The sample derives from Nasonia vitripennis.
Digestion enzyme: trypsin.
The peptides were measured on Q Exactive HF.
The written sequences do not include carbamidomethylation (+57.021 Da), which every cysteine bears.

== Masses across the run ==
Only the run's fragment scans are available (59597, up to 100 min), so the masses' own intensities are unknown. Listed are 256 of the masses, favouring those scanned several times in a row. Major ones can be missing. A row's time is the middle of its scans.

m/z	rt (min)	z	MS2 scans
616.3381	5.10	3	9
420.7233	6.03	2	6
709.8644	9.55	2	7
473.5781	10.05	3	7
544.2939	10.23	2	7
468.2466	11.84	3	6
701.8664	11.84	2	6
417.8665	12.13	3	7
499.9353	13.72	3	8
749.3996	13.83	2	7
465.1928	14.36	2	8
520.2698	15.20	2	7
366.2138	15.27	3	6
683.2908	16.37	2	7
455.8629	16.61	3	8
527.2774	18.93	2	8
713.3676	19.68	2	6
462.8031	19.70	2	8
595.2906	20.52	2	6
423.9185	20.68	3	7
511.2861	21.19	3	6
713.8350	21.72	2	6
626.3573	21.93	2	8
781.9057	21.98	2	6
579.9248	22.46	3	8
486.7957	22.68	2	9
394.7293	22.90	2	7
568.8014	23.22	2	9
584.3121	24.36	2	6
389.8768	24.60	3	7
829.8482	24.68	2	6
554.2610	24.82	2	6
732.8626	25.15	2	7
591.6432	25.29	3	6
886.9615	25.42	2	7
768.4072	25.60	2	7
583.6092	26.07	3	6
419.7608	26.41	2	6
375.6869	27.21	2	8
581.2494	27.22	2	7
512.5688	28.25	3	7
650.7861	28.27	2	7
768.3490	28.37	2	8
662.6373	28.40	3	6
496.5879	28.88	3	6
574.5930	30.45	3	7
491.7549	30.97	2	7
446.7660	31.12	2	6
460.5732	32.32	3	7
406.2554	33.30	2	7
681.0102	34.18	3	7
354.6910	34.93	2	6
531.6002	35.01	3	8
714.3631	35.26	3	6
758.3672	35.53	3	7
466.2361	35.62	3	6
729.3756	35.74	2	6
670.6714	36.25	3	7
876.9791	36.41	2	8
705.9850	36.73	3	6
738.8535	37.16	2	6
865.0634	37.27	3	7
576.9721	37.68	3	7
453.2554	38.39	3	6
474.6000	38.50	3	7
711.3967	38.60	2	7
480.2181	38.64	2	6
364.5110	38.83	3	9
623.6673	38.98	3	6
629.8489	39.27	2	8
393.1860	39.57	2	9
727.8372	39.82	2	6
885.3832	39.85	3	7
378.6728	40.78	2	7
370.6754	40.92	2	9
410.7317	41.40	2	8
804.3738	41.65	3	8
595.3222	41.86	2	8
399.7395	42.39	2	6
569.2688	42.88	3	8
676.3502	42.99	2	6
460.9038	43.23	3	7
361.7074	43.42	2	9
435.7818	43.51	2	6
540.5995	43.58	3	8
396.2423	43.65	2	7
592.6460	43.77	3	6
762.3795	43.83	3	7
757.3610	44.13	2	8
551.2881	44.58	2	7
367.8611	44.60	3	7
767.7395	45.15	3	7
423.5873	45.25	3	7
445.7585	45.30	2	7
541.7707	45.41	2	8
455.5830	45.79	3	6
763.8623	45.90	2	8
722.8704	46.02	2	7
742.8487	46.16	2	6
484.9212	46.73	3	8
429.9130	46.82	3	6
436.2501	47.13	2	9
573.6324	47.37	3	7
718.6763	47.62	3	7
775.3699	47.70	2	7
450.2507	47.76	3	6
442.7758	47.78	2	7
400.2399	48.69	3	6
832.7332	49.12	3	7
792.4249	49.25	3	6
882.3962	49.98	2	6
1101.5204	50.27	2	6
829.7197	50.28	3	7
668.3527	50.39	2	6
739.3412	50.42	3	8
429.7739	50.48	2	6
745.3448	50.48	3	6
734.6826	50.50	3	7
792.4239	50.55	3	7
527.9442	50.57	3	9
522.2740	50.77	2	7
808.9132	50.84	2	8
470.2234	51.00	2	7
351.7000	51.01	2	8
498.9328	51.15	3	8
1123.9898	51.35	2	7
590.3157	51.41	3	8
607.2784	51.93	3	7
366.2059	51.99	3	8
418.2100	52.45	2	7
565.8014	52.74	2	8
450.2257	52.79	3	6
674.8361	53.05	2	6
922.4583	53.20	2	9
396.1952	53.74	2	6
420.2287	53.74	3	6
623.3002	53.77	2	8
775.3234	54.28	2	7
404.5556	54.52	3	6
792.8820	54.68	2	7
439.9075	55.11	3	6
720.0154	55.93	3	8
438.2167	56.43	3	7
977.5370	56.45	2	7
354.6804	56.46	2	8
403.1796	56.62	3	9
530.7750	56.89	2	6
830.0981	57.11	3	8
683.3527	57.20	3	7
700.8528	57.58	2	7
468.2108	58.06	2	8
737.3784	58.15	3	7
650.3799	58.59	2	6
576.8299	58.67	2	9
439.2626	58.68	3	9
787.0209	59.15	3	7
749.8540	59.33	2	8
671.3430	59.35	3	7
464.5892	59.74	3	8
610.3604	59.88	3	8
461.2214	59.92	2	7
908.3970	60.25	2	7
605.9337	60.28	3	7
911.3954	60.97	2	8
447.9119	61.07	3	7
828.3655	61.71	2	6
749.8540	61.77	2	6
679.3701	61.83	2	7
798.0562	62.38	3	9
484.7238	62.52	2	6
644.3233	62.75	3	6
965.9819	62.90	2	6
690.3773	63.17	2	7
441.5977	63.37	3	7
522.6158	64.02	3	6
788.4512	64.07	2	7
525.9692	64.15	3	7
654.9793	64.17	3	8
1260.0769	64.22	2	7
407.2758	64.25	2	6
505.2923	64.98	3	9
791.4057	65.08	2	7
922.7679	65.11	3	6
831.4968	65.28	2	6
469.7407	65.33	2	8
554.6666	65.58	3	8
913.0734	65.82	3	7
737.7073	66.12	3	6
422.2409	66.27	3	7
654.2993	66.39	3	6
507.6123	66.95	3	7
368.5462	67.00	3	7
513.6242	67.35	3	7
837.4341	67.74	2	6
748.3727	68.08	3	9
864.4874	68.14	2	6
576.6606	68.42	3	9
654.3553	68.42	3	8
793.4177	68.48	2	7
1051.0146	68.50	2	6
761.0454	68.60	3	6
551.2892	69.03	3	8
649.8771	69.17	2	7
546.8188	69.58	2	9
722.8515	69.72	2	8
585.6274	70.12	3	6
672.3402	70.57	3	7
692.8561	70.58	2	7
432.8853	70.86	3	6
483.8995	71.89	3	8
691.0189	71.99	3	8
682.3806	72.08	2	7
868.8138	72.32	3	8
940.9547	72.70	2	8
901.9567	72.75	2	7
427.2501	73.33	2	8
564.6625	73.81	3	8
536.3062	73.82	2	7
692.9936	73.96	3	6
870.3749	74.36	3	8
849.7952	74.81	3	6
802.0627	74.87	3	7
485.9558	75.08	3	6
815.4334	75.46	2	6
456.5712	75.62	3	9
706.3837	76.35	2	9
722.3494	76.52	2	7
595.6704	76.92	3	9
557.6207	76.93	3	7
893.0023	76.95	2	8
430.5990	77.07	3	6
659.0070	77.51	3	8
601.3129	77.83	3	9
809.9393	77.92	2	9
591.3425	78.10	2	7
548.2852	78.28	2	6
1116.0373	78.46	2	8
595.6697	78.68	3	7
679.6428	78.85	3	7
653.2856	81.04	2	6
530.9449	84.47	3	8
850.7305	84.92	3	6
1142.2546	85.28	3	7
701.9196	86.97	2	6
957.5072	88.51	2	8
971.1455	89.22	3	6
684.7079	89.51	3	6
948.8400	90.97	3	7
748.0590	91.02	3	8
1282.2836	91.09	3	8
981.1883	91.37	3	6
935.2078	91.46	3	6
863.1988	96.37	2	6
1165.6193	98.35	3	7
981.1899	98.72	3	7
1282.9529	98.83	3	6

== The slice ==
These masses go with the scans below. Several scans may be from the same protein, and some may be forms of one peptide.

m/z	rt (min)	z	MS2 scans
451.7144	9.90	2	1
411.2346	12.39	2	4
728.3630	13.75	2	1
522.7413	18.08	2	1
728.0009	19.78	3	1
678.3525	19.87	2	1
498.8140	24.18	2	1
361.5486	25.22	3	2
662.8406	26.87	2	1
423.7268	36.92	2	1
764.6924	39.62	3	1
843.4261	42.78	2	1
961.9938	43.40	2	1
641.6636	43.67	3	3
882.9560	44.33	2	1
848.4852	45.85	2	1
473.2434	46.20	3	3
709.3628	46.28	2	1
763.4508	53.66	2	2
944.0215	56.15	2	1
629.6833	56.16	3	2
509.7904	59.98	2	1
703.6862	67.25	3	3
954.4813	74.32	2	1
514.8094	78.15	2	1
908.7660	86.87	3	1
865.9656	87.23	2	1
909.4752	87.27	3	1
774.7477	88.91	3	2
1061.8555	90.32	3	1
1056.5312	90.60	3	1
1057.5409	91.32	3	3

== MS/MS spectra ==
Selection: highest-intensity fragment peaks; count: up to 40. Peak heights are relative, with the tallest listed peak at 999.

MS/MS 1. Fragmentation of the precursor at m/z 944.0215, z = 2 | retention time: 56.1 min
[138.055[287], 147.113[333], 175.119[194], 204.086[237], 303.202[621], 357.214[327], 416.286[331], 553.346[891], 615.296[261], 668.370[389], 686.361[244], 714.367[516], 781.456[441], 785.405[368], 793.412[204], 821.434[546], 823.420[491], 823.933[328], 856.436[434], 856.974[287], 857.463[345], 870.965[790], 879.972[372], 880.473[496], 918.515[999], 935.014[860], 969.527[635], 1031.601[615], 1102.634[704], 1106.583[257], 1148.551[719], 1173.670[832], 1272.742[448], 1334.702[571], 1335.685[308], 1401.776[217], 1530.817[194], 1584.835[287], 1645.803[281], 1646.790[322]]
Top candidate: KLDEEVAALHLDHLGVK
Match confidence: 99%
Next best: n/a
Source protein: Adenosylhomocysteinase (A0A7M6UV94)
Peak labels: {"147.113": "y1", "303.202": "y3", "357.214": "b3", "416.286": "y4", "553.346": "y5", "615.296": "b5", "668.370": "y6", "714.367": "b6", "781.456": "y7", "785.405": "b7", "821.434": "b15^2", "856.436": "b8", "870.965": "b16^2", "879.972": "y16^2", "880.473": "y16^2 M+1", "918.515": "y8", "935.014": "p-H2O^2", "969.527": "b9", "1031.601": "y9", "1102.634": "y10", "1106.583": "b10", "1173.670": "y11", "1272.742": "y12", "1334.702": "b12", "1401.776": "y13", "1530.817": "y14", "1584.835": "b14"}

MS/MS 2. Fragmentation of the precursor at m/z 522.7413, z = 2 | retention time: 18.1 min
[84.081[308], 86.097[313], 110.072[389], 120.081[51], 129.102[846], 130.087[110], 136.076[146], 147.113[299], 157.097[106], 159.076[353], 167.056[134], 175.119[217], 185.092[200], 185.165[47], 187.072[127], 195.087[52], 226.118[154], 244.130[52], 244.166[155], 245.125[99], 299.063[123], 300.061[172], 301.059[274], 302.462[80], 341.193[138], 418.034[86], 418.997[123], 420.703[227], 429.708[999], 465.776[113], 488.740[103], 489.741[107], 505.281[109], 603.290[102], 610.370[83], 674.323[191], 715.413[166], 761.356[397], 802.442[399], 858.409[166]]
Top candidate: DAPSAFDGHK
Match confidence: 99%
Next best: n/a
Source protein: Asparagine synthetase [glutamine-hydrolyzing] (100113652, A0A7M7J4Y6)
Peak labels: {"84.081": "immonium K-NH3", "110.072": "immonium H", "120.081": "immonium F", "129.102": "y1-H2O", "130.087": "y1-NH3", "147.113": "y1", "157.097": "int(PS-CO)", "159.076": "a2", "185.092": "int(PS)", "187.072": "b2", "195.087": "int(GH)", "341.193": "y3", "420.703": "y8-H2O^2", "429.708": "y8^2", "603.290": "y5", "674.323": "y6", "761.356": "y7", "858.409": "y8"}

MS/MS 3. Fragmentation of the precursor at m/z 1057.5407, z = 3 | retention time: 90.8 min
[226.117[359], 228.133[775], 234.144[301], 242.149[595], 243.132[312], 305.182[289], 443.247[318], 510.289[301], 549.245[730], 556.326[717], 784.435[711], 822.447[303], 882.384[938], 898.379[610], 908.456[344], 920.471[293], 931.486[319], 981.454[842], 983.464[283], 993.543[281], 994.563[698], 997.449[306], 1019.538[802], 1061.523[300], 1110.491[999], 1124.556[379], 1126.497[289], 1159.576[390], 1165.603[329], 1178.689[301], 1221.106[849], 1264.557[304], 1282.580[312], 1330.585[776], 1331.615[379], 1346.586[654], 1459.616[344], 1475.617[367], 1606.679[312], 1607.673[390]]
Top candidate: VLITEIDPIIALQAAM(+15.99)EGYEVTTMDEASK with an M+3 precursor
Match confidence: 80%
Next best: VLITEIDPIIALQAAMEGYEVTTM(+15.99)DEASK with an M+3 precursor (10%)
Too few site-determining ions to place the modification firmly.
Source protein: Adenosylhomocysteinase (A0A7M6UV94)
Peak labels, taking the likeliest candidate: {"234.144": "y2", "242.149": "int(LQ)", "243.132": "int(EI)", "305.182": "y3", "549.245": "y5", "556.326": "b5", "784.435": "b7", "882.384": "y8", "981.454": "y9", "994.563": "b9", "1110.491": "y10", "1178.689": "b11", "1330.585": "y12", "1459.616": "y13", "1606.679": "y14", "1607.673": "y14 M+1"}

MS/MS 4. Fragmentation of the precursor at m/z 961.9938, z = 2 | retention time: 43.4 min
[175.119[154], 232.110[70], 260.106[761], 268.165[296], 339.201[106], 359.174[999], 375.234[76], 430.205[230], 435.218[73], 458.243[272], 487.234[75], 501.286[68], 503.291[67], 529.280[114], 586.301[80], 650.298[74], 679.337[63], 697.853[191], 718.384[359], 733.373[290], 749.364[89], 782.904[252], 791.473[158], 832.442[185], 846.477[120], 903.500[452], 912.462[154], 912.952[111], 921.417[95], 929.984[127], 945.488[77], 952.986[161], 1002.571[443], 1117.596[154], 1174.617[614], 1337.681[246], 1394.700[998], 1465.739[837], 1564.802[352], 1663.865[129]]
Top candidate: VCVVAGYGDVGKGSAQSLR
Match confidence: 99%
Next best: n/a
Source protein: Adenosylhomocysteinase (A0A7M6UV94)
Peak labels: {"175.119": "y1", "232.110": "a2", "260.106": "b2", "359.174": "b3", "375.234": "y3", "458.243": "b4", "501.286": "a5", "503.291": "y4", "529.280": "b5", "586.301": "b6", "697.853": "y14^2", "718.384": "y7", "733.373": "y15^2", "749.364": "b7", "782.904": "y16^2", "832.442": "y17^2", "846.477": "y8", "903.500": "y9", "912.462": "y18^2", "921.417": "b9", "952.986": "p-H2O^2", "1002.571": "y10", "1117.596": "y11", "1174.617": "y12", "1337.681": "y13", "1394.700": "y14", "1465.739": "y15", "1564.802": "y16", "1663.865": "y17"}

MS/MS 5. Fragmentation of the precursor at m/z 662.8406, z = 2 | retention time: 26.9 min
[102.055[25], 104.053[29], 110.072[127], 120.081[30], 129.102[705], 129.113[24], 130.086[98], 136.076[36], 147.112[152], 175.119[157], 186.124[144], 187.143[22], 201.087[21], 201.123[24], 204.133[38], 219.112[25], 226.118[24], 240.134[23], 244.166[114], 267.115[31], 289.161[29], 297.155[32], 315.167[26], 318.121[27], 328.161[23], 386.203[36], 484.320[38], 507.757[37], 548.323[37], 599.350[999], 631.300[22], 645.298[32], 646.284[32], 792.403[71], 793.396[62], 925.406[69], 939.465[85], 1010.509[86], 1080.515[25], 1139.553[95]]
Top candidate: GKEAFSDGVTSVK
Match confidence: 90%
Next best: n/a
Source protein: Asparagine synthetase [glutamine-hydrolyzing] (100113652, A0A7M7J4Y6)
Peak labels: {"102.055": "immonium E", "120.081": "immonium F", "129.102": "y1-H2O", "130.086": "y1-NH3", "147.112": "y1", "186.124": "b2", "297.155": "b3-H2O", "315.167": "b3", "386.203": "b4", "792.403": "y8", "939.465": "y9", "1010.509": "y10", "1139.553": "y11"}

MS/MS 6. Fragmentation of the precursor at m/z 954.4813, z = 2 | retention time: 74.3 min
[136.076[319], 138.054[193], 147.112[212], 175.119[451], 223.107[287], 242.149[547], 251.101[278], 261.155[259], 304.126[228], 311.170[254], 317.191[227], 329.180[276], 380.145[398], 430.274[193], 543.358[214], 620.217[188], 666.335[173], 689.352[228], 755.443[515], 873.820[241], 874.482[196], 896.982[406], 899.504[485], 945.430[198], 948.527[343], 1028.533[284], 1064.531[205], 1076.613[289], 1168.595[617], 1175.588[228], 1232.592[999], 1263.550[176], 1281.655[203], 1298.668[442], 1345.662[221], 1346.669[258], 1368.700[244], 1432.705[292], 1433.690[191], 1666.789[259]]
Top candidate: IQSFSIGM(+15.99)EGSPDILAAR
Match confidence: 99%
Next best: n/a
Source protein: Asparagine synthetase [glutamine-hydrolyzing] (100113652, A0A7M7J4Y6)
Peak labels: {"175.119": "y1", "242.149": "b2", "311.170": "b3-H2O", "317.191": "y3", "329.180": "b3", "430.274": "y4", "543.358": "y5", "755.443": "y7", "899.504": "y9", "1028.533": "y10", "1168.595": "y12-CH4SO", "1175.588": "y11", "1232.592": "y12", "1345.662": "y13", "1346.669": "y13 M+1", "1368.700": "y14-CH4SO", "1432.705": "y14", "1666.789": "y16"}

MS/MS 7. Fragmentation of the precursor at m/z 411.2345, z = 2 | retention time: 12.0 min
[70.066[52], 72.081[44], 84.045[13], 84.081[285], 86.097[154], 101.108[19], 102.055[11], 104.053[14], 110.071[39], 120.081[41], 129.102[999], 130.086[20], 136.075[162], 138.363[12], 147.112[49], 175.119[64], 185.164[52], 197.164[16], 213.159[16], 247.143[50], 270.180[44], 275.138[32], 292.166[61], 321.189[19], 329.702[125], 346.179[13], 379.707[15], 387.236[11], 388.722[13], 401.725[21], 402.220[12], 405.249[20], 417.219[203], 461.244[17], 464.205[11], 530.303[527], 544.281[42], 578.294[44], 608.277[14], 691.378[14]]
Top candidate: YKLANGR
Match confidence: 99%
Next best: n/a
Source protein: Adenosylhomocysteinase (A0A7M6UV94)
Peak labels: {"84.081": "immonium K-NH3", "86.097": "immonium L/I", "101.108": "immonium K", "136.075": "immonium Y", "175.119": "y1", "275.138": "b2-NH3", "292.166": "b2", "321.189": "y6-NH3^2", "329.702": "y6^2", "346.179": "y3", "387.236": "b3-H2O", "405.249": "b3", "417.219": "y4", "530.303": "y5"}

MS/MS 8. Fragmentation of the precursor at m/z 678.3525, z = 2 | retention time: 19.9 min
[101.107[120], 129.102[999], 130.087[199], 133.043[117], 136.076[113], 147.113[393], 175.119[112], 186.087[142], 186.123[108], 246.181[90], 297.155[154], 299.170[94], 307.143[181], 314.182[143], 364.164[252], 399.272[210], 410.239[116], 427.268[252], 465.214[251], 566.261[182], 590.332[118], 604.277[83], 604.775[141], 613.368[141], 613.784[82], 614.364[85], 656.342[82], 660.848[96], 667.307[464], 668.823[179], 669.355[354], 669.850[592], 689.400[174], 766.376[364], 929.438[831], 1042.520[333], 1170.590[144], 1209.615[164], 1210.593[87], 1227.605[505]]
Top candidate: KGQIYVTTTGCK
Match confidence: 99%
Next best: n/a
Source protein: Adenosylhomocysteinase (A0A7M6UV94)
Peak labels: {"101.107": "a1", "129.102": "y1-H2O", "130.087": "y1-NH3", "133.043": "immonium C(cam)", "136.076": "immonium Y", "147.113": "y1", "186.087": "int(GQ)", "186.123": "b2", "297.155": "b3-NH3", "299.170": "int(GQI)", "307.143": "y2", "314.182": "b3", "364.164": "y3", "399.272": "a4", "410.239": "b4-NH3", "427.268": "b4", "465.214": "y4", "566.261": "y5", "590.332": "b5", "667.307": "y6", "669.355": "p-H2O^2", "669.850": "p-NH3^2", "689.400": "b6", "766.376": "y7", "929.438": "y8", "1042.520": "y9", "1170.590": "y10", "1210.593": "y11-NH3", "1227.605": "y11"}

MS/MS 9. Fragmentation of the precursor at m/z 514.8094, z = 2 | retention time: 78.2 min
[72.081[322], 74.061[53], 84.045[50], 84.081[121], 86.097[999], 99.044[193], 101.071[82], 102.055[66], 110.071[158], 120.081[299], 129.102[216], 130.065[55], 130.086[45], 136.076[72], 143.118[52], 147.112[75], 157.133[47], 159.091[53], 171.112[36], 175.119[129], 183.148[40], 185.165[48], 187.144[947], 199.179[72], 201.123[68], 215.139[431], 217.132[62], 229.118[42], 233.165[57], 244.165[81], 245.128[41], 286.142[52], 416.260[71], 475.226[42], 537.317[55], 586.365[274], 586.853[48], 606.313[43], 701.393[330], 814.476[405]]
Top candidate: TLLDGLLQR
Match confidence: 99%
Next best: n/a
Source protein: G protein-coupled receptor kinase (100121113, A0A7M7G5B9)
Peak labels: {"74.061": "a1", "84.045": "immonium Q-NH3", "86.097": "immonium L/I", "101.071": "immonium Q", "143.118": "int(GL-CO)", "171.112": "int(GL)", "175.119": "y1", "187.144": "a2", "201.123": "int(LD-CO)", "215.139": "b2", "229.118": "int(LD)", "416.260": "y3", "586.365": "y5", "701.393": "y6", "814.476": "y7"}

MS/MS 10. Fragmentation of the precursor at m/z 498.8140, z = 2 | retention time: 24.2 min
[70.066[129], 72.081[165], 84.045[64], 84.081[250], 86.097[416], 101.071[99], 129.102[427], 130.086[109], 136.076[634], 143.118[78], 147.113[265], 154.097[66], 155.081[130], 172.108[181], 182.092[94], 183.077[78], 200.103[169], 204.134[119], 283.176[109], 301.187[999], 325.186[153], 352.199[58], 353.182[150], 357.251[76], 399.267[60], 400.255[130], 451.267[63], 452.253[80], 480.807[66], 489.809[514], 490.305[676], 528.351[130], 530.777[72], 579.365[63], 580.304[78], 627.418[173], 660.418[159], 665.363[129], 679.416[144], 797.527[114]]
Top candidate: QAGLVKVPGK
Match confidence: 99%
Next best: n/a
Source protein: Vacuolar proton pump subunit B (A0A7M7QG82)
Peak labels: {"70.066": "immonium P", "72.081": "immonium V", "84.045": "immonium Q-NH3", "84.081": "immonium K-NH3", "86.097": "immonium L/I", "101.071": "a1", "129.102": "y1-H2O", "130.086": "y1-NH3", "147.113": "y1", "155.081": "int(PG)", "172.108": "a2", "182.092": "b2-H2O", "183.077": "b2-NH3", "200.103": "b2", "204.134": "y2", "283.176": "y3-H2O", "301.187": "y3", "352.199": "b4-H2O", "353.182": "b4-NH3", "399.267": "y8^2", "400.255": "y4", "451.267": "b5-H2O", "452.253": "b5-NH3", "489.809": "p-H2O^2", "490.305": "p-NH3^2", "528.351": "y5", "579.365": "b6-H2O", "627.418": "y6", "679.416": "b7-NH3", "797.527": "y8"}

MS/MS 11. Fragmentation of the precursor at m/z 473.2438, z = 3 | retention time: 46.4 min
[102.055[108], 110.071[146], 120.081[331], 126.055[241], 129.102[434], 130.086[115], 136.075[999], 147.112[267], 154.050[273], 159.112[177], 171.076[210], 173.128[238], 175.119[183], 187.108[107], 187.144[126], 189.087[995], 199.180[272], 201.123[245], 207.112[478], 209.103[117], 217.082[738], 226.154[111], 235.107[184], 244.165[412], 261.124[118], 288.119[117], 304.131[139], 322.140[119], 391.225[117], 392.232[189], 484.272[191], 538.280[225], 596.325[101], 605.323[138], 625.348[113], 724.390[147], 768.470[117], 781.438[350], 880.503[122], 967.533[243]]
Top candidate: SEAYSVGVHMLPK
Match confidence: 99%
Next best: n/a
Source protein: Adenosylhomocysteinase (A0A7M6UV94)
Peak labels: {"102.055": "immonium E", "110.071": "immonium H", "129.102": "y1-H2O", "130.086": "y1-NH3", "136.075": "immonium Y", "147.112": "y1", "159.112": "int(SV-CO)", "187.108": "int(SV)", "189.087": "a2", "207.112": "int(AY-CO)", "217.082": "b2", "226.154": "y2-H2O", "235.107": "int(AY)", "244.165": "y2", "288.119": "b3", "304.131": "int(AYS-H2O)", "322.140": "int(AYS)", "391.225": "y7^2", "484.272": "y9^2", "625.348": "y5", "781.438": "y7", "880.503": "y8", "967.533": "y9"}

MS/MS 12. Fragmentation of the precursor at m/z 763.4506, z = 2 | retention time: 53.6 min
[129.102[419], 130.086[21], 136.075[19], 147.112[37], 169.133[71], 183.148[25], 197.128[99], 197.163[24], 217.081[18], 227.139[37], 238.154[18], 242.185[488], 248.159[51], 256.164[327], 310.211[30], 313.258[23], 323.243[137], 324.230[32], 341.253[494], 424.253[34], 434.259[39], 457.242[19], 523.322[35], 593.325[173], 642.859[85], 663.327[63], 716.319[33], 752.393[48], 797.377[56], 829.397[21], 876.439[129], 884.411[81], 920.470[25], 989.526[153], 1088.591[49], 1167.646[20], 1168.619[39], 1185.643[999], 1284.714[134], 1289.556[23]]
Top candidate: LKVPVINVNDSVTK
Match confidence: 99%
Next best: n/a
Source protein: Adenosylhomocysteinase (A0A7M6UV94)
Peak labels: {"129.102": "y1-H2O", "130.086": "y1-NH3", "147.112": "y1", "169.133": "int(VP-CO)", "197.128": "int(VP)", "242.185": "b2", "248.159": "y2", "310.211": "int(PVI)", "313.258": "a3", "323.243": "b3-H2O", "324.230": "b3-NH3", "341.253": "b3", "424.253": "int(PVIN)", "434.259": "y4", "523.322": "int(PVINV)", "593.325": "y11^2", "642.859": "y12^2", "663.327": "y6", "876.439": "y8", "989.526": "y9", "1088.591": "y10", "1168.619": "y11-NH3", "1185.643": "y11", "1284.714": "y12"}

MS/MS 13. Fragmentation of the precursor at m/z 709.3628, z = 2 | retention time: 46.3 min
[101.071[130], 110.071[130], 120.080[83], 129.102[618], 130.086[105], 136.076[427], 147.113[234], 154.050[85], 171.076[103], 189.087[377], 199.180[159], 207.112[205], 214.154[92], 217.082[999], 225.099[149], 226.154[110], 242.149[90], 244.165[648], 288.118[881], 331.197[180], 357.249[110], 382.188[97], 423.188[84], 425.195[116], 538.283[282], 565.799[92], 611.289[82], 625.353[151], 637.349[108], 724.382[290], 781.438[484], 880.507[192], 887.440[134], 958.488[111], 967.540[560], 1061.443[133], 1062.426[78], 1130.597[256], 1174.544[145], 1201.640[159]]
Same neutral mass as scan 11, at another charge and at about the same time. Recurring here: scan 11's b2, b3, y1, y2, y5, y7, y8 and y9.
Top candidate: SEAYSVGVHMLPK
Match confidence: 99%
Next best: n/a
Source protein: Adenosylhomocysteinase (A0A7M6UV94)
Peak labels: {"110.071": "immonium H", "129.102": "y1-H2O", "130.086": "y1-NH3", "136.076": "immonium Y", "147.113": "y1", "189.087": "a2", "217.082": "b2", "226.154": "y2-H2O", "244.165": "y2", "288.118": "b3", "357.249": "y3", "382.188": "int(HML)", "425.195": "int(GVHM)", "565.799": "y10^2", "625.353": "y5", "781.438": "y7", "880.507": "y8", "967.540": "y9", "1130.597": "y10", "1174.544": "b11", "1201.640": "y11"}

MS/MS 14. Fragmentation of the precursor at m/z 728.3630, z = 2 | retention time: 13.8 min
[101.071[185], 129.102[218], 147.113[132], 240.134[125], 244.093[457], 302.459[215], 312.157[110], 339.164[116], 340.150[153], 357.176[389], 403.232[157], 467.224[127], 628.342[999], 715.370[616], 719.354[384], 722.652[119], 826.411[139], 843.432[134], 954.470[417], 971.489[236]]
Top candidate: QDLQQQSPQQQK
Match confidence: 99%
Next best: n/a
Source protein: GYF domain-containing protein (A0A7M7G3J2)
Peak labels: {"101.071": "a1", "129.102": "y1-H2O", "147.113": "y1", "244.093": "b2", "339.164": "b3-H2O", "340.150": "b3-NH3", "357.176": "b3", "403.232": "y3", "467.224": "b4-H2O", "628.342": "y5", "715.370": "y6", "719.354": "p-H2O^2", "826.411": "y7-NH3", "843.432": "y7", "954.470": "y8-NH3", "971.489": "y8"}

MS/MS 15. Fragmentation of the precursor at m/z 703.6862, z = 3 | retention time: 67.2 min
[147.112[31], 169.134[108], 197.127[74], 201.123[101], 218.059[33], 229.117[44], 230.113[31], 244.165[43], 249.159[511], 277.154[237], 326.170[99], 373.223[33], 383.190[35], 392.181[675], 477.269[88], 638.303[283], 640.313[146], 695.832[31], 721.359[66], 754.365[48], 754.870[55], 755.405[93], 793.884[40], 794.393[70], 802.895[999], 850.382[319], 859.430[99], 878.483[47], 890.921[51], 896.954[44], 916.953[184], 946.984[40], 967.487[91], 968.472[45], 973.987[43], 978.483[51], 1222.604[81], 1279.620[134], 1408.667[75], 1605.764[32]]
Top candidate: YLDIPVEGPFKPDHYRY
Match confidence: 99%
Next best: n/a
Source protein: Adenosylhomocysteinase (A0A7M6UV94)
Peak labels: {"169.134": "int(PV-CO)", "197.127": "int(PV)", "201.123": "int(LD-CO)", "229.117": "int(LD)", "249.159": "a2", "277.154": "b2", "326.170": "int(DIP)", "373.223": "int(PFK)", "383.190": "int(PVEG)", "392.181": "b3", "638.303": "y4", "640.313": "y10^2", "695.832": "y11-H2O^2", "754.365": "y12^2", "754.870": "y12^2 M+1", "793.884": "y13-H2O^2", "794.393": "y13-H2O^2 M+1", "802.895": "y13^2", "850.382": "y6", "859.430": "y14^2", "916.953": "y15^2", "978.483": "y7", "1222.604": "y9", "1279.620": "y10", "1408.667": "y11"}

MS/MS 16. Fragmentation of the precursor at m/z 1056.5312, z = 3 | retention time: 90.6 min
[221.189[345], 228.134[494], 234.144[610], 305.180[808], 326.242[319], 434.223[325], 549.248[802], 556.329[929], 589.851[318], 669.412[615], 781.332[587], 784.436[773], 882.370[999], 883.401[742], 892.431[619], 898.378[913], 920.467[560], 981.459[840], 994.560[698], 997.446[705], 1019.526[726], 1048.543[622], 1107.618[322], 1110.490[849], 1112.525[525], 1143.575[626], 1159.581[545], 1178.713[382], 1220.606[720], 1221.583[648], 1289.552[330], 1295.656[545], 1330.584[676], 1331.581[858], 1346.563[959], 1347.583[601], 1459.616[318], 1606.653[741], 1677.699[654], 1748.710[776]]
Top candidate: VLITEIDPIIALQAAM(+15.99)EGYEVTTMDEASK
Match confidence: 90%
Next best: VLITEIDPIIALQAAMEGYEVTTM(+15.99)DEASK (5%)
Too few site-determining ions to place the modification firmly.
Source protein: Adenosylhomocysteinase (A0A7M6UV94)
Peak labels, taking the likeliest candidate: {"234.144": "y2", "305.180": "y3", "326.242": "b3", "434.223": "y4", "549.248": "y5", "556.329": "b5", "669.412": "b6", "781.332": "y7", "784.436": "b7", "882.370": "y8", "981.459": "y9", "994.560": "b9", "1110.490": "y10", "1178.713": "b11", "1330.584": "y12", "1331.581": "y12 M+1", "1459.616": "y13", "1606.653": "y14", "1677.699": "y15", "1748.710": "y16"}

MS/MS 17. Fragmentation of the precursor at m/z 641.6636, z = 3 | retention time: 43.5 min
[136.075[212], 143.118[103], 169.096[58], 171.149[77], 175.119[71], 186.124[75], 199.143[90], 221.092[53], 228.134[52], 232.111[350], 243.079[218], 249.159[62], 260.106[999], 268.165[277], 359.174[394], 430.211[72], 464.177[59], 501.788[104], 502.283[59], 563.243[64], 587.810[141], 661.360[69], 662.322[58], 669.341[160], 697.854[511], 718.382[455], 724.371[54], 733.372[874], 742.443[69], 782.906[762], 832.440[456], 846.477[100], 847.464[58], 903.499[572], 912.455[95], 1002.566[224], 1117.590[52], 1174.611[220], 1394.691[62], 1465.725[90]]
Same neutral mass as scan 4, in a different charge state and at about the same time. Shared peaks include that scan's y12, y14, y14^2, y15, y15^2, y16^2, y17^2 and y18^2.
Top candidate: VCVVAGYGDVGKGSAQSLR
Match confidence: 99%
Next best: n/a
Source protein: Adenosylhomocysteinase (A0A7M6UV94)
Peak labels: {"136.075": "immonium Y", "171.149": "int(VV-CO)", "175.119": "y1", "186.124": "int(GK)", "199.143": "int(VV)", "221.092": "int(GY)", "228.134": "int(VAG)", "232.111": "a2", "260.106": "b2", "359.174": "b3", "430.211": "int(CVVA)", "501.788": "y10^2", "587.810": "y12^2", "661.360": "y6", "669.341": "y13^2", "697.854": "y14^2", "718.382": "y7", "724.371": "y15-H2O^2", "733.372": "y15^2", "782.906": "y16^2", "832.440": "y17^2", "846.477": "y8", "903.499": "y9", "912.455": "y18^2", "1002.566": "y10", "1117.590": "y11", "1174.611": "y12", "1394.691": "y14", "1465.725": "y15"}

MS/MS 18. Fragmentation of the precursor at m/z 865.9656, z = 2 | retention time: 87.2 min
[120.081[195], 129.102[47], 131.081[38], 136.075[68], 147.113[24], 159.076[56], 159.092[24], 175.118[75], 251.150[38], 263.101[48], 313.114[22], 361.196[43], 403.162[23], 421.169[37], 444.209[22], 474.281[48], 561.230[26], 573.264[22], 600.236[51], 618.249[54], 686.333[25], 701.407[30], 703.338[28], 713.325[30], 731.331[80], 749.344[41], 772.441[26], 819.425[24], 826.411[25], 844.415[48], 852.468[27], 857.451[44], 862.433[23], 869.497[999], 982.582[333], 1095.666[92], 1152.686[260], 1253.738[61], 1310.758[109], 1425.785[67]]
Top candidate: SAFDGTGLLPANILWR
Match confidence: 99%
Next best: n/a
Source protein: Asparagine synthetase [glutamine-hydrolyzing] (100113652, A0A7M7J4Y6)
Peak labels: {"120.081": "immonium F", "131.081": "a2", "159.076": "b2", "159.092": "immonium W", "175.118": "y1", "263.101": "int(FD)", "361.196": "y2", "403.162": "b4-H2O", "421.169": "b4", "474.281": "y3", "561.230": "b6-H2O", "618.249": "b7-H2O", "701.407": "y5", "731.331": "b8-H2O", "749.344": "b8", "772.441": "y6", "844.415": "b9-H2O", "852.468": "y7-NH3", "857.451": "p-NH3^2", "862.433": "b9", "869.497": "y7", "982.582": "y8", "1095.666": "y9", "1152.686": "y10", "1253.738": "y11", "1310.758": "y12", "1425.785": "y13"}

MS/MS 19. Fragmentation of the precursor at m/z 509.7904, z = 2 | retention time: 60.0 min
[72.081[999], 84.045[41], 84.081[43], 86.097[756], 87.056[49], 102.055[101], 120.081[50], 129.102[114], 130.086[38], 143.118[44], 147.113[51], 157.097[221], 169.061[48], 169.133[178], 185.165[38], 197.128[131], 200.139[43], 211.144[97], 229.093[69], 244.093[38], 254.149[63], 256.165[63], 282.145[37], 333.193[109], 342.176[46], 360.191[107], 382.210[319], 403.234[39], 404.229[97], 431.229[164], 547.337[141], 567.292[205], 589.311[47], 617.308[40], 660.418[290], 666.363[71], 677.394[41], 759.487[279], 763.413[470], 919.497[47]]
Top candidate: VGVPVYAWK
Match confidence: 99%
Next best: n/a
Source protein: Adenosylhomocysteinase (A0A7M6UV94)
Peak labels: {"72.081": "immonium V", "84.081": "immonium K-NH3", "129.102": "a2", "130.086": "y1-NH3", "147.113": "y1", "157.097": "b2", "169.133": "int(VP-CO)", "197.128": "int(VP)", "254.149": "int(GVP)", "256.165": "b3", "333.193": "y2", "360.191": "int(PVY)", "382.210": "y6^2", "404.229": "y3", "431.229": "int(PVYA)", "567.292": "y4", "617.308": "int(PVYAW)", "666.363": "y5", "763.413": "y6", "919.497": "y8"}

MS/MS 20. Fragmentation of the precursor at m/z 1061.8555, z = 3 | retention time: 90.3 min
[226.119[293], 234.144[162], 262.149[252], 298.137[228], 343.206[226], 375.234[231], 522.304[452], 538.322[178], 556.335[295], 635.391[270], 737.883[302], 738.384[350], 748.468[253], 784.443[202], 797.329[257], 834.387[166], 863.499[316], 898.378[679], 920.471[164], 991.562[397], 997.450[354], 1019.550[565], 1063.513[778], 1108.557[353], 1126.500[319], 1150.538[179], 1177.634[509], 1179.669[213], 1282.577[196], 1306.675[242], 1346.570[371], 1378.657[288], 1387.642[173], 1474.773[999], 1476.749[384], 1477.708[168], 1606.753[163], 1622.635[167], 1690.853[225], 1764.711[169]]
Against scan 16, the neutral mass is about 15.97 Da heavier. Recurring here: scan 16's b5, b7 and y2. Shifted by that mass: scan 16's y9 to 997.450, y12 to 1346.570, y14 to 1622.635, y16 to 1764.711.
Top candidate: VLITEIDPIIALQAAM(+15.99)EGYEVTTM(+15.99)DEASK
Match confidence: 90%
Next best: n/a
Source protein: Adenosylhomocysteinase (A0A7M6UV94)
Peak labels: {"234.144": "y2", "538.322": "b5-H2O", "556.335": "b5", "784.443": "b7", "797.329": "y7", "834.387": "y8-CH4SO", "863.499": "b8-H2O", "898.378": "y8", "997.450": "y9", "1126.500": "y10", "1282.577": "y12-CH4SO", "1346.570": "y12", "1477.708": "y27-NH3^2", "1622.635": "y14", "1764.711": "y16"}

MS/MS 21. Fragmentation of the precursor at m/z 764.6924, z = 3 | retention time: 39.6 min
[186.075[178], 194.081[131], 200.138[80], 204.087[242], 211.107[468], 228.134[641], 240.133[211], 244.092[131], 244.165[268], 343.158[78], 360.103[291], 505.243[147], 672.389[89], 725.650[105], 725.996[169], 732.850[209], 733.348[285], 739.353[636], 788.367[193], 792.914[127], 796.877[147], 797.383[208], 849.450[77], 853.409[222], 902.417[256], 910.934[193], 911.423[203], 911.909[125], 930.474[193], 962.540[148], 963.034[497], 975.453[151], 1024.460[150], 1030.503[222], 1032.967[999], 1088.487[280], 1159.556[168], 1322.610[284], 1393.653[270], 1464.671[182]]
Top candidate: VQDEDLQAAYEKYPHCTPK
Match confidence: 99%
Next best: n/a
Source protein: Asparagine synthetase [glutamine-hydrolyzing] (100113652, A0A7M7J4Y6)
Peak labels: {"200.138": "a2", "211.107": "b2-NH3", "228.134": "b2", "244.092": "int(QD)", "244.165": "y2", "343.158": "b3", "360.103": "int(DED)", "505.243": "y4", "732.850": "y12^2", "733.348": "y12^2 M+1", "739.353": "y6", "788.367": "y13-NH3^2", "796.877": "y13^2", "797.383": "y13^2 M+1", "902.417": "y7", "910.934": "y15^2", "975.453": "y16^2", "1024.460": "y17-NH3^2", "1030.503": "y8", "1032.967": "y17^2", "1088.487": "y18-NH3^2", "1159.556": "y9", "1322.610": "y10", "1393.653": "y11"}

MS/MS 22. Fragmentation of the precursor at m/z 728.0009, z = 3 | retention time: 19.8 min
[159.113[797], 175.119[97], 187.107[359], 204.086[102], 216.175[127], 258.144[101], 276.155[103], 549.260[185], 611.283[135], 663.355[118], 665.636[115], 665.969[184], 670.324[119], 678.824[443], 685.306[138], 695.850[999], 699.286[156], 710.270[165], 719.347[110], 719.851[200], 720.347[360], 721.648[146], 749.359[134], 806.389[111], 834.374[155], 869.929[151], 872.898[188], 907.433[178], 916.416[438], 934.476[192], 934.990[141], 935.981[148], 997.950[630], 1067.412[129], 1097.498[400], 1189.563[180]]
Top candidate: SVYSSESKDQYTSAEKESR with an M+1 precursor
Match confidence: 90%
Next best: n/a
Source protein: GYF domain-containing protein (A0A7M7G3J2)
Peak labels: {"159.113": "a2", "175.119": "y1", "187.107": "b2", "611.283": "y16^3", "665.636": "y17^3", "665.969": "y17^3 M+1", "806.389": "y7", "872.898": "y15^2", "907.433": "y8", "916.416": "y16^2", "997.950": "y17^2"}

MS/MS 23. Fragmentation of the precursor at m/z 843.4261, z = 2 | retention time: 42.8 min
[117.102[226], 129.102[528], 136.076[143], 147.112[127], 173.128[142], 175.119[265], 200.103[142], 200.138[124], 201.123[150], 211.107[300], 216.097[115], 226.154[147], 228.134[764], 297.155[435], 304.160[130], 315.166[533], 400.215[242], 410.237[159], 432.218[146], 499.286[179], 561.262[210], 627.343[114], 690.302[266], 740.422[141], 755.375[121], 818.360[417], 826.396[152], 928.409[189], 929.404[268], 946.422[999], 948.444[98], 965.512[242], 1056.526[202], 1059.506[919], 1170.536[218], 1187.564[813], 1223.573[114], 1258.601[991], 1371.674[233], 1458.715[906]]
Top candidate: VQSLAQIQQEEQER
Match confidence: 99%
Next best: n/a
Source protein: GYF domain-containing protein (A0A7M7G3J2)
Peak labels: {"173.128": "int(SL-CO)", "175.119": "y1", "200.103": "int(AQ)", "200.138": "a2", "201.123": "int(SL)", "211.107": "b2-NH3", "216.097": "int(QS)", "228.134": "b2", "297.155": "b3-H2O", "304.160": "y2", "315.166": "b3", "400.215": "int(QSLA)", "410.237": "b4-H2O", "432.218": "y3", "499.286": "b5", "561.262": "y4", "627.343": "b6", "690.302": "y5", "740.422": "b7", "818.360": "y6", "928.409": "y7-H2O", "946.422": "y7", "1059.506": "y8", "1170.536": "y9-NH3", "1187.564": "y9", "1258.601": "y10", "1371.674": "y11", "1458.715": "y12"}

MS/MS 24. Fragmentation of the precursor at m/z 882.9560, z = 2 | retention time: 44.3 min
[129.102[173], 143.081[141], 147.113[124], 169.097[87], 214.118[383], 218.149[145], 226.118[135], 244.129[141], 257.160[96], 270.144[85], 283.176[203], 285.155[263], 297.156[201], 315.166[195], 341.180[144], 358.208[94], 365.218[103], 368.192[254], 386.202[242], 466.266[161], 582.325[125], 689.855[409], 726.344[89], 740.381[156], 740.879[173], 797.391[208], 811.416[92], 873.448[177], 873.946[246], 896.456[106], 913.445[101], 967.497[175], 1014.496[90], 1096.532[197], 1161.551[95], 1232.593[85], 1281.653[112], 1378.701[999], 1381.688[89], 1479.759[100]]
Top candidate: no reliable match
Seems to contain ions of: AAAATPGKEAVAMETFAK, 2+, precursor 882.45. Ions: b2 143.081, y1 147.113, b3 214.118, y2 218.149, b4 285.155, y3 365.218, b5 386.202, y4 466.266, y6 726.344, y7 797.391, y8 896.456, y9 967.497, y10 1096.532, y12 1281.653, y13 1378.701, y14 1479.759

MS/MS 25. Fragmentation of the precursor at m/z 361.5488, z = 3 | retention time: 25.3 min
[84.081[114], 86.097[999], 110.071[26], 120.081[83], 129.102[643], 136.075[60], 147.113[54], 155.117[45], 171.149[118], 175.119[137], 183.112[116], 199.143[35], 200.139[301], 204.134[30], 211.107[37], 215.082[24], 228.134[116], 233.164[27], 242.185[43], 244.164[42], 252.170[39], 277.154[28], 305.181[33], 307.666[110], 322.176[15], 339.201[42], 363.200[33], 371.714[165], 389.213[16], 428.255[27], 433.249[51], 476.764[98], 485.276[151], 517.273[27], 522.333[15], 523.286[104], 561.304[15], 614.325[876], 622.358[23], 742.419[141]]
Top candidate: INIKPQVDR
Match confidence: 99%
Next best: n/a
Source protein: Adenosylhomocysteinase (A0A7M6UV94)
Peak labels: {"84.081": "immonium K-NH3", "86.097": "immonium L/I", "175.119": "y1", "200.139": "a2", "211.107": "b2-NH3", "228.134": "b2", "242.185": "int(IK)", "307.666": "y5^2", "339.201": "b6-NH3^2", "363.200": "y6-NH3^2", "371.714": "y6^2", "389.213": "y3", "428.255": "y7^2", "476.764": "y8-NH3^2", "485.276": "y8^2", "517.273": "y4", "614.325": "y5", "742.419": "y6"}

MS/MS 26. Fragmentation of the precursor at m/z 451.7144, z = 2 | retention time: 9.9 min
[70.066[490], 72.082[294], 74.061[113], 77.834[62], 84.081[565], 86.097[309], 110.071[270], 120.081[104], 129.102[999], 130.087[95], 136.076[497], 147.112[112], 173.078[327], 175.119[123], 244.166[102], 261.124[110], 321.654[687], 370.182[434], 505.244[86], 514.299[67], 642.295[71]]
Top candidate: YPHCTPK
Match confidence: 99%
Next best: n/a
Source protein: Asparagine synthetase [glutamine-hydrolyzing] (100113652, A0A7M7J4Y6)
Peak labels: {"70.066": "immonium P", "74.061": "immonium T", "84.081": "immonium K-NH3", "110.071": "immonium H", "129.102": "y1-H2O", "130.087": "y1-NH3", "136.076": "immonium Y", "147.112": "y1", "244.166": "y2", "261.124": "b2", "321.654": "y5^2", "370.182": "y6^2", "505.244": "y4", "642.295": "y5"}

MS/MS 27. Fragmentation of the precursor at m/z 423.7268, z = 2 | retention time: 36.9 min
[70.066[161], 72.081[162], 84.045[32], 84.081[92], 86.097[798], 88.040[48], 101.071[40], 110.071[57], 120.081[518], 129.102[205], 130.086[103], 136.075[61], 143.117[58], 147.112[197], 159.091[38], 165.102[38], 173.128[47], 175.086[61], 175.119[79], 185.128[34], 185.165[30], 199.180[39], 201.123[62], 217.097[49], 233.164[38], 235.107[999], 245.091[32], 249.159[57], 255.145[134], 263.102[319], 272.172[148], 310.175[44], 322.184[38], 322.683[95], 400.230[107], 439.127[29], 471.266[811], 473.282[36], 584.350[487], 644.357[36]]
Top candidate: DFIAQPR
Match confidence: 98%
Next best: n/a
Source protein: Vacuolar proton pump subunit B (A0A7M7QG82)
Peak labels: {"70.066": "immonium P", "84.045": "immonium Q-NH3", "86.097": "immonium L/I", "88.040": "a1", "101.071": "immonium Q", "120.081": "immonium F", "175.119": "y1", "185.128": "int(IA)", "235.107": "a2", "245.091": "b2-H2O", "255.145": "y2-NH3", "263.102": "b2", "272.172": "y2", "400.230": "y3", "471.266": "y4", "584.350": "y5"}

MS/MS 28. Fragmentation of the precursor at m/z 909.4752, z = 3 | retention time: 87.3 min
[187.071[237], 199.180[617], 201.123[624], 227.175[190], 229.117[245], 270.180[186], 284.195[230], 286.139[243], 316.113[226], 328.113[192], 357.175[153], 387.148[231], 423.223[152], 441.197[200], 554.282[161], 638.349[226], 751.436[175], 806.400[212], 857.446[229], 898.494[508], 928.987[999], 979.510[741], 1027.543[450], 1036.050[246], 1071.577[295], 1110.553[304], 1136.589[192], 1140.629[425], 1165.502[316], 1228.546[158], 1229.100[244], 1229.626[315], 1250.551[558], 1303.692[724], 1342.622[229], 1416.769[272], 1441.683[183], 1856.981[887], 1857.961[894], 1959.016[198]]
Top candidate: AVVGEEALTPDDLLYLEFLSKFEK
Match confidence: 99%
Next best: n/a
Source protein: Vacuolar proton pump subunit B (A0A7M7QG82)
Peak labels: {"187.071": "int(GE)", "199.180": "int(LL-CO)", "201.123": "int(LS)", "227.175": "int(LL)", "229.117": "int(DL)", "270.180": "b3", "286.139": "int(VGE)", "316.113": "int(GEE)", "328.113": "int(PDD)", "387.148": "int(GEEA)", "423.223": "y3", "441.197": "int(PDDL)", "554.282": "int(PDDLL)", "638.349": "y5", "751.436": "y6", "898.494": "y7", "928.987": "y15^2", "979.510": "y16^2", "1027.543": "y8", "1036.050": "y17^2", "1071.577": "y18^2", "1140.629": "y9", "1303.692": "y10", "1416.769": "y11", "1856.981": "y15"}

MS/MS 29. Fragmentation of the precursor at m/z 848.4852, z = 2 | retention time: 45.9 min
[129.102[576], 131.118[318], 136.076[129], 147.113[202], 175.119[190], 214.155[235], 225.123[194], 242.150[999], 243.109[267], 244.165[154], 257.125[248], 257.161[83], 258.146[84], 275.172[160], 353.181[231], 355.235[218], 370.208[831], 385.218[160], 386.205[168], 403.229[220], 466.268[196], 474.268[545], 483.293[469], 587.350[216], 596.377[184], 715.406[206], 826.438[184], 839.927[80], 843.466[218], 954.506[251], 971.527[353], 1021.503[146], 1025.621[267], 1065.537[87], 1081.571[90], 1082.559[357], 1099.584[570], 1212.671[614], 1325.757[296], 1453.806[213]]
Top candidate: LQQLLQQQQLAQQK with an M+1 precursor
Match confidence: 99%
Next best: n/a
Source protein: GYF domain-containing protein (A0A7M7G3J2)
Peak labels: {"129.102": "y1-H2O", "147.113": "y1", "214.155": "a2", "225.123": "b2-NH3", "242.150": "b2", "257.125": "int(QQ)", "257.161": "y2-H2O", "258.146": "y2-NH3", "275.172": "y2", "353.181": "b3-NH3", "355.235": "int(QLL)", "370.208": "b3", "385.218": "y3-H2O", "386.205": "y3-NH3", "403.229": "y3", "466.268": "b4-NH3", "474.268": "y4", "483.293": "b4", "587.350": "y5", "596.377": "b5", "715.406": "y6", "826.438": "y7-NH3", "843.466": "y7", "954.506": "y8-NH3", "971.527": "y8", "1082.559": "y9-NH3", "1099.584": "y9", "1212.671": "y10", "1325.757": "y11", "1453.806": "y12"}

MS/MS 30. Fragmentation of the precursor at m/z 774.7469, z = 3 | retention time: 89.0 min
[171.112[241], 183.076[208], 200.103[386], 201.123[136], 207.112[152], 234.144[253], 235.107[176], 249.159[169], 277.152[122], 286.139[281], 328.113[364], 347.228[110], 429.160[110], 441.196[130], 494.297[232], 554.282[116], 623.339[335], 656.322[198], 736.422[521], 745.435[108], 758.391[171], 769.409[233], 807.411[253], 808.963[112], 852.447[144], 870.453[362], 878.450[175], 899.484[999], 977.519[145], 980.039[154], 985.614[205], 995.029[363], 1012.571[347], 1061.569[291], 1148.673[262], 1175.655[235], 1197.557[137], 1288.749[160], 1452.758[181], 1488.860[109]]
Top candidate: AVVGEEALTPDDLLYLEFLSK
Match confidence: 90%
Next best: n/a
Source protein: Vacuolar proton pump subunit B (A0A7M7QG82)
Peak labels: {"171.112": "b2", "201.123": "int(LS)", "234.144": "y2", "249.159": "int(LY-CO)", "277.152": "int(LY)", "286.139": "int(VGE)", "328.113": "int(PDD)", "347.228": "y3", "429.160": "int(TPDD)", "441.196": "int(PDDL)", "494.297": "y4", "554.282": "int(PDDLL)", "623.339": "y5", "656.322": "b7", "736.422": "y6", "769.409": "b8", "852.447": "b9-H2O", "870.453": "b9", "899.484": "y7", "1012.571": "y8", "1197.557": "b12", "1452.758": "y12"}

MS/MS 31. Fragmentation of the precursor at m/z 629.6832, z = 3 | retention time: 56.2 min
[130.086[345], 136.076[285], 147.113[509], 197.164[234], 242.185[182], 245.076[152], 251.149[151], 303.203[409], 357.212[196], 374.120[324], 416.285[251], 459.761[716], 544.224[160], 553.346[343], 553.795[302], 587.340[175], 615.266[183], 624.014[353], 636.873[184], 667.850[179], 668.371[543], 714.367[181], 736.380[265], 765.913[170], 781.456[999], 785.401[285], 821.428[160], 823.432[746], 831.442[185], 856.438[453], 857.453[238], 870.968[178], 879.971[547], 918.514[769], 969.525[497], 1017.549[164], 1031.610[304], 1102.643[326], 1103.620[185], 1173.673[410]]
The same neutral mass as scan 1, at another charge and at about the same time. The peaks in common include that scan's y4, y5, y6, y7, y8, y10, y11 and y16^2.
Top candidate: KLDEEVAALHLDHLGVK
Match confidence: 99%
Next best: n/a
Source protein: Adenosylhomocysteinase (A0A7M6UV94)
Peak labels: {"130.086": "y1-NH3", "147.113": "y1", "242.185": "b2", "245.076": "int(DE)", "251.149": "int(LH)", "303.203": "y3", "357.212": "b3", "374.120": "int(DEE)", "416.285": "y4", "459.761": "y8^2", "553.346": "y5", "553.795": "b10^2", "587.340": "y11^2", "636.873": "y12^2", "667.850": "b12^2", "668.371": "y6", "714.367": "b6", "736.380": "b13^2", "765.913": "y14^2", "781.456": "y7", "785.401": "b7", "821.428": "b15^2", "823.432": "y15^2", "856.438": "b8", "870.968": "b16^2", "879.971": "y16^2", "918.514": "y8", "969.525": "b9", "1102.643": "y10", "1173.673": "y11"}

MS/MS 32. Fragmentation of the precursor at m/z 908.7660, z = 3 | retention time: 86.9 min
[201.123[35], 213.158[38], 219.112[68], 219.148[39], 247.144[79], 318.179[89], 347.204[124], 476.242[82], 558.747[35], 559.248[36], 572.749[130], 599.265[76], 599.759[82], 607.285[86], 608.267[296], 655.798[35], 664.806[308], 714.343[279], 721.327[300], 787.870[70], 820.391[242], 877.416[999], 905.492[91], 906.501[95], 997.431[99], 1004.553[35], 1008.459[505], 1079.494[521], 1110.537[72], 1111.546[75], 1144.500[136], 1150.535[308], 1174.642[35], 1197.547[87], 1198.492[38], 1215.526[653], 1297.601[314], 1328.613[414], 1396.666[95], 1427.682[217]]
Top candidate: SVLDSHEDNFAIVFAAMGVNMETAR
Match confidence: 99%
Next best: n/a
Source protein: Vacuolar proton pump subunit B (A0A7M7QG82)
Peak labels: {"213.158": "int(VL)", "219.112": "int(FA)", "219.148": "int(VF-CO)", "247.144": "int(VF)", "318.179": "int(VFA)", "347.204": "y3", "476.242": "y4", "572.749": "b10^2", "599.265": "b11-H2O^2", "599.759": "b11-NH3^2", "607.285": "y5", "608.267": "b11^2", "655.798": "b12-H2O^2", "664.806": "b12^2", "714.343": "b13^2", "721.327": "y6", "787.870": "b14^2", "820.391": "y7", "877.416": "y8", "997.431": "b9", "1008.459": "y9", "1079.494": "y10", "1144.500": "b10", "1150.535": "y11", "1198.492": "b11-NH3", "1215.526": "b11", "1297.601": "y12", "1328.613": "b12", "1396.666": "y13", "1427.682": "b13"}

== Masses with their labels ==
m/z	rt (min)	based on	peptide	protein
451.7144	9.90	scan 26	YPHCTPK	Asparagine synthetase [glutamine-hydrolyzing] (A0A7M7J4Y6)
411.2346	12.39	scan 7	YKLANGR	Adenosylhomocysteinase (A0A7M6UV94)
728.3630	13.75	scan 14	QDLQQQSPQQQK	GYF domain-containing protein (A0A7M7G3J2)
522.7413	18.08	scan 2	DAPSAFDGHK	Asparagine synthetase [glutamine-hydrolyzing] (A0A7M7J4Y6)
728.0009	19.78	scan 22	SVYSSESKDQYTSAEKESR with an M+1 precursor	GYF domain-containing protein (A0A7M7G3J2)
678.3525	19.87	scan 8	KGQIYVTTTGCK	Adenosylhomocysteinase (A0A7M6UV94)
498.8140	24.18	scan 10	QAGLVKVPGK	Vacuolar proton pump subunit B (A0A7M7QG82)
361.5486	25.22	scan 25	INIKPQVDR	Adenosylhomocysteinase (A0A7M6UV94)
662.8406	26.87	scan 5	GKEAFSDGVTSVK	Asparagine synthetase [glutamine-hydrolyzing] (A0A7M7J4Y6)
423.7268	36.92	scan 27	DFIAQPR	Vacuolar proton pump subunit B (A0A7M7QG82)
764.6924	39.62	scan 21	VQDEDLQAAYEKYPHCTPK	Asparagine synthetase [glutamine-hydrolyzing] (A0A7M7J4Y6)
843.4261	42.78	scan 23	VQSLAQIQQEEQER	GYF domain-containing protein (A0A7M7G3J2)
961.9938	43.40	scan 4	VCVVAGYGDVGKGSAQSLR	Adenosylhomocysteinase (A0A7M6UV94)
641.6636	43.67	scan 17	VCVVAGYGDVGKGSAQSLR	Adenosylhomocysteinase (A0A7M6UV94)
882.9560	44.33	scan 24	not assigned	-
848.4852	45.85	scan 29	LQQLLQQQQLAQQK with an M+1 precursor	GYF domain-containing protein (A0A7M7G3J2)
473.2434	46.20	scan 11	SEAYSVGVHMLPK	Adenosylhomocysteinase (A0A7M6UV94)
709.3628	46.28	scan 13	SEAYSVGVHMLPK	Adenosylhomocysteinase (A0A7M6UV94)
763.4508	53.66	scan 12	LKVPVINVNDSVTK	Adenosylhomocysteinase (A0A7M6UV94)
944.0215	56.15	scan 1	KLDEEVAALHLDHLGVK	Adenosylhomocysteinase (A0A7M6UV94)
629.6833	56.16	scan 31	KLDEEVAALHLDHLGVK	Adenosylhomocysteinase (A0A7M6UV94)
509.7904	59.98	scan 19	VGVPVYAWK	Adenosylhomocysteinase (A0A7M6UV94)
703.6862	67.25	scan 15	YLDIPVEGPFKPDHYRY	Adenosylhomocysteinase (A0A7M6UV94)
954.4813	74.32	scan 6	IQSFSIGM(+15.99)EGSPDILAAR	Asparagine synthetase [glutamine-hydrolyzing] (A0A7M7J4Y6)
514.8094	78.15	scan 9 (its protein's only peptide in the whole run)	TLLDGLLQR	G protein-coupled receptor kinase (A0A7M7G5B9) (rests on one peptide)
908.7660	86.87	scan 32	SVLDSHEDNFAIVFAAMGVNMETAR	Vacuolar proton pump subunit B (A0A7M7QG82)
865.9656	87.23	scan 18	SAFDGTGLLPANILWR	Asparagine synthetase [glutamine-hydrolyzing] (A0A7M7J4Y6)
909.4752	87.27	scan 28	AVVGEEALTPDDLLYLEFLSKFEK	Vacuolar proton pump subunit B (A0A7M7QG82)
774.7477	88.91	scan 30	AVVGEEALTPDDLLYLEFLSK	Vacuolar proton pump subunit B (A0A7M7QG82)
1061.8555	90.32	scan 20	VLITEIDPIIALQAAM(+15.99)EGYEVTTM(+15.99)DEASK	Adenosylhomocysteinase (A0A7M6UV94)
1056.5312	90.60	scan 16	VLITEIDPIIALQAAM(+15.99)EGYEVTTMDEASK (site uncertain)	Adenosylhomocysteinase (A0A7M6UV94)
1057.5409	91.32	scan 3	VLITEIDPIIALQAAM(+15.99)EGYEVTTMDEASK with an M+3 precursor (site uncertain)	Adenosylhomocysteinase (A0A7M6UV94)

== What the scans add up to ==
- Scans 1, 3, 4, 7, 8, 11, 12, 13, 15, 16, 17, 19, 20, 25 and 31: 10 peptides of Adenosylhomocysteinase (A0A7M6UV94). These scans cover residues 95-103, 174-187, 216-234, 240-280, 320-335, 377-406 and 417-433 of its 433 residues.
- Scans 2, 5, 6, 18, 21 and 26: 6 peptides of Asparagine synthetase [glutamine-hydrolyzing] (100113652, A0A7M7J4Y6). These scans cover residues 280-297, 376-385, 447-475 and 490-508 of its 560 residues.
- Scans 10, 27, 28, 30 and 32: 5 peptides of Vacuolar proton pump subunit B (A0A7M7QG82). These scans cover residues 22-28, 193-227 and 422-445 of its 495 residues.
- Scans 14, 22, 23 and 29: 4 peptides of GYF domain-containing protein (A0A7M7G3J2). These scans cover residues 352-370, 497-508, 1191-1204 and 1237-1250 of its 1538 residues.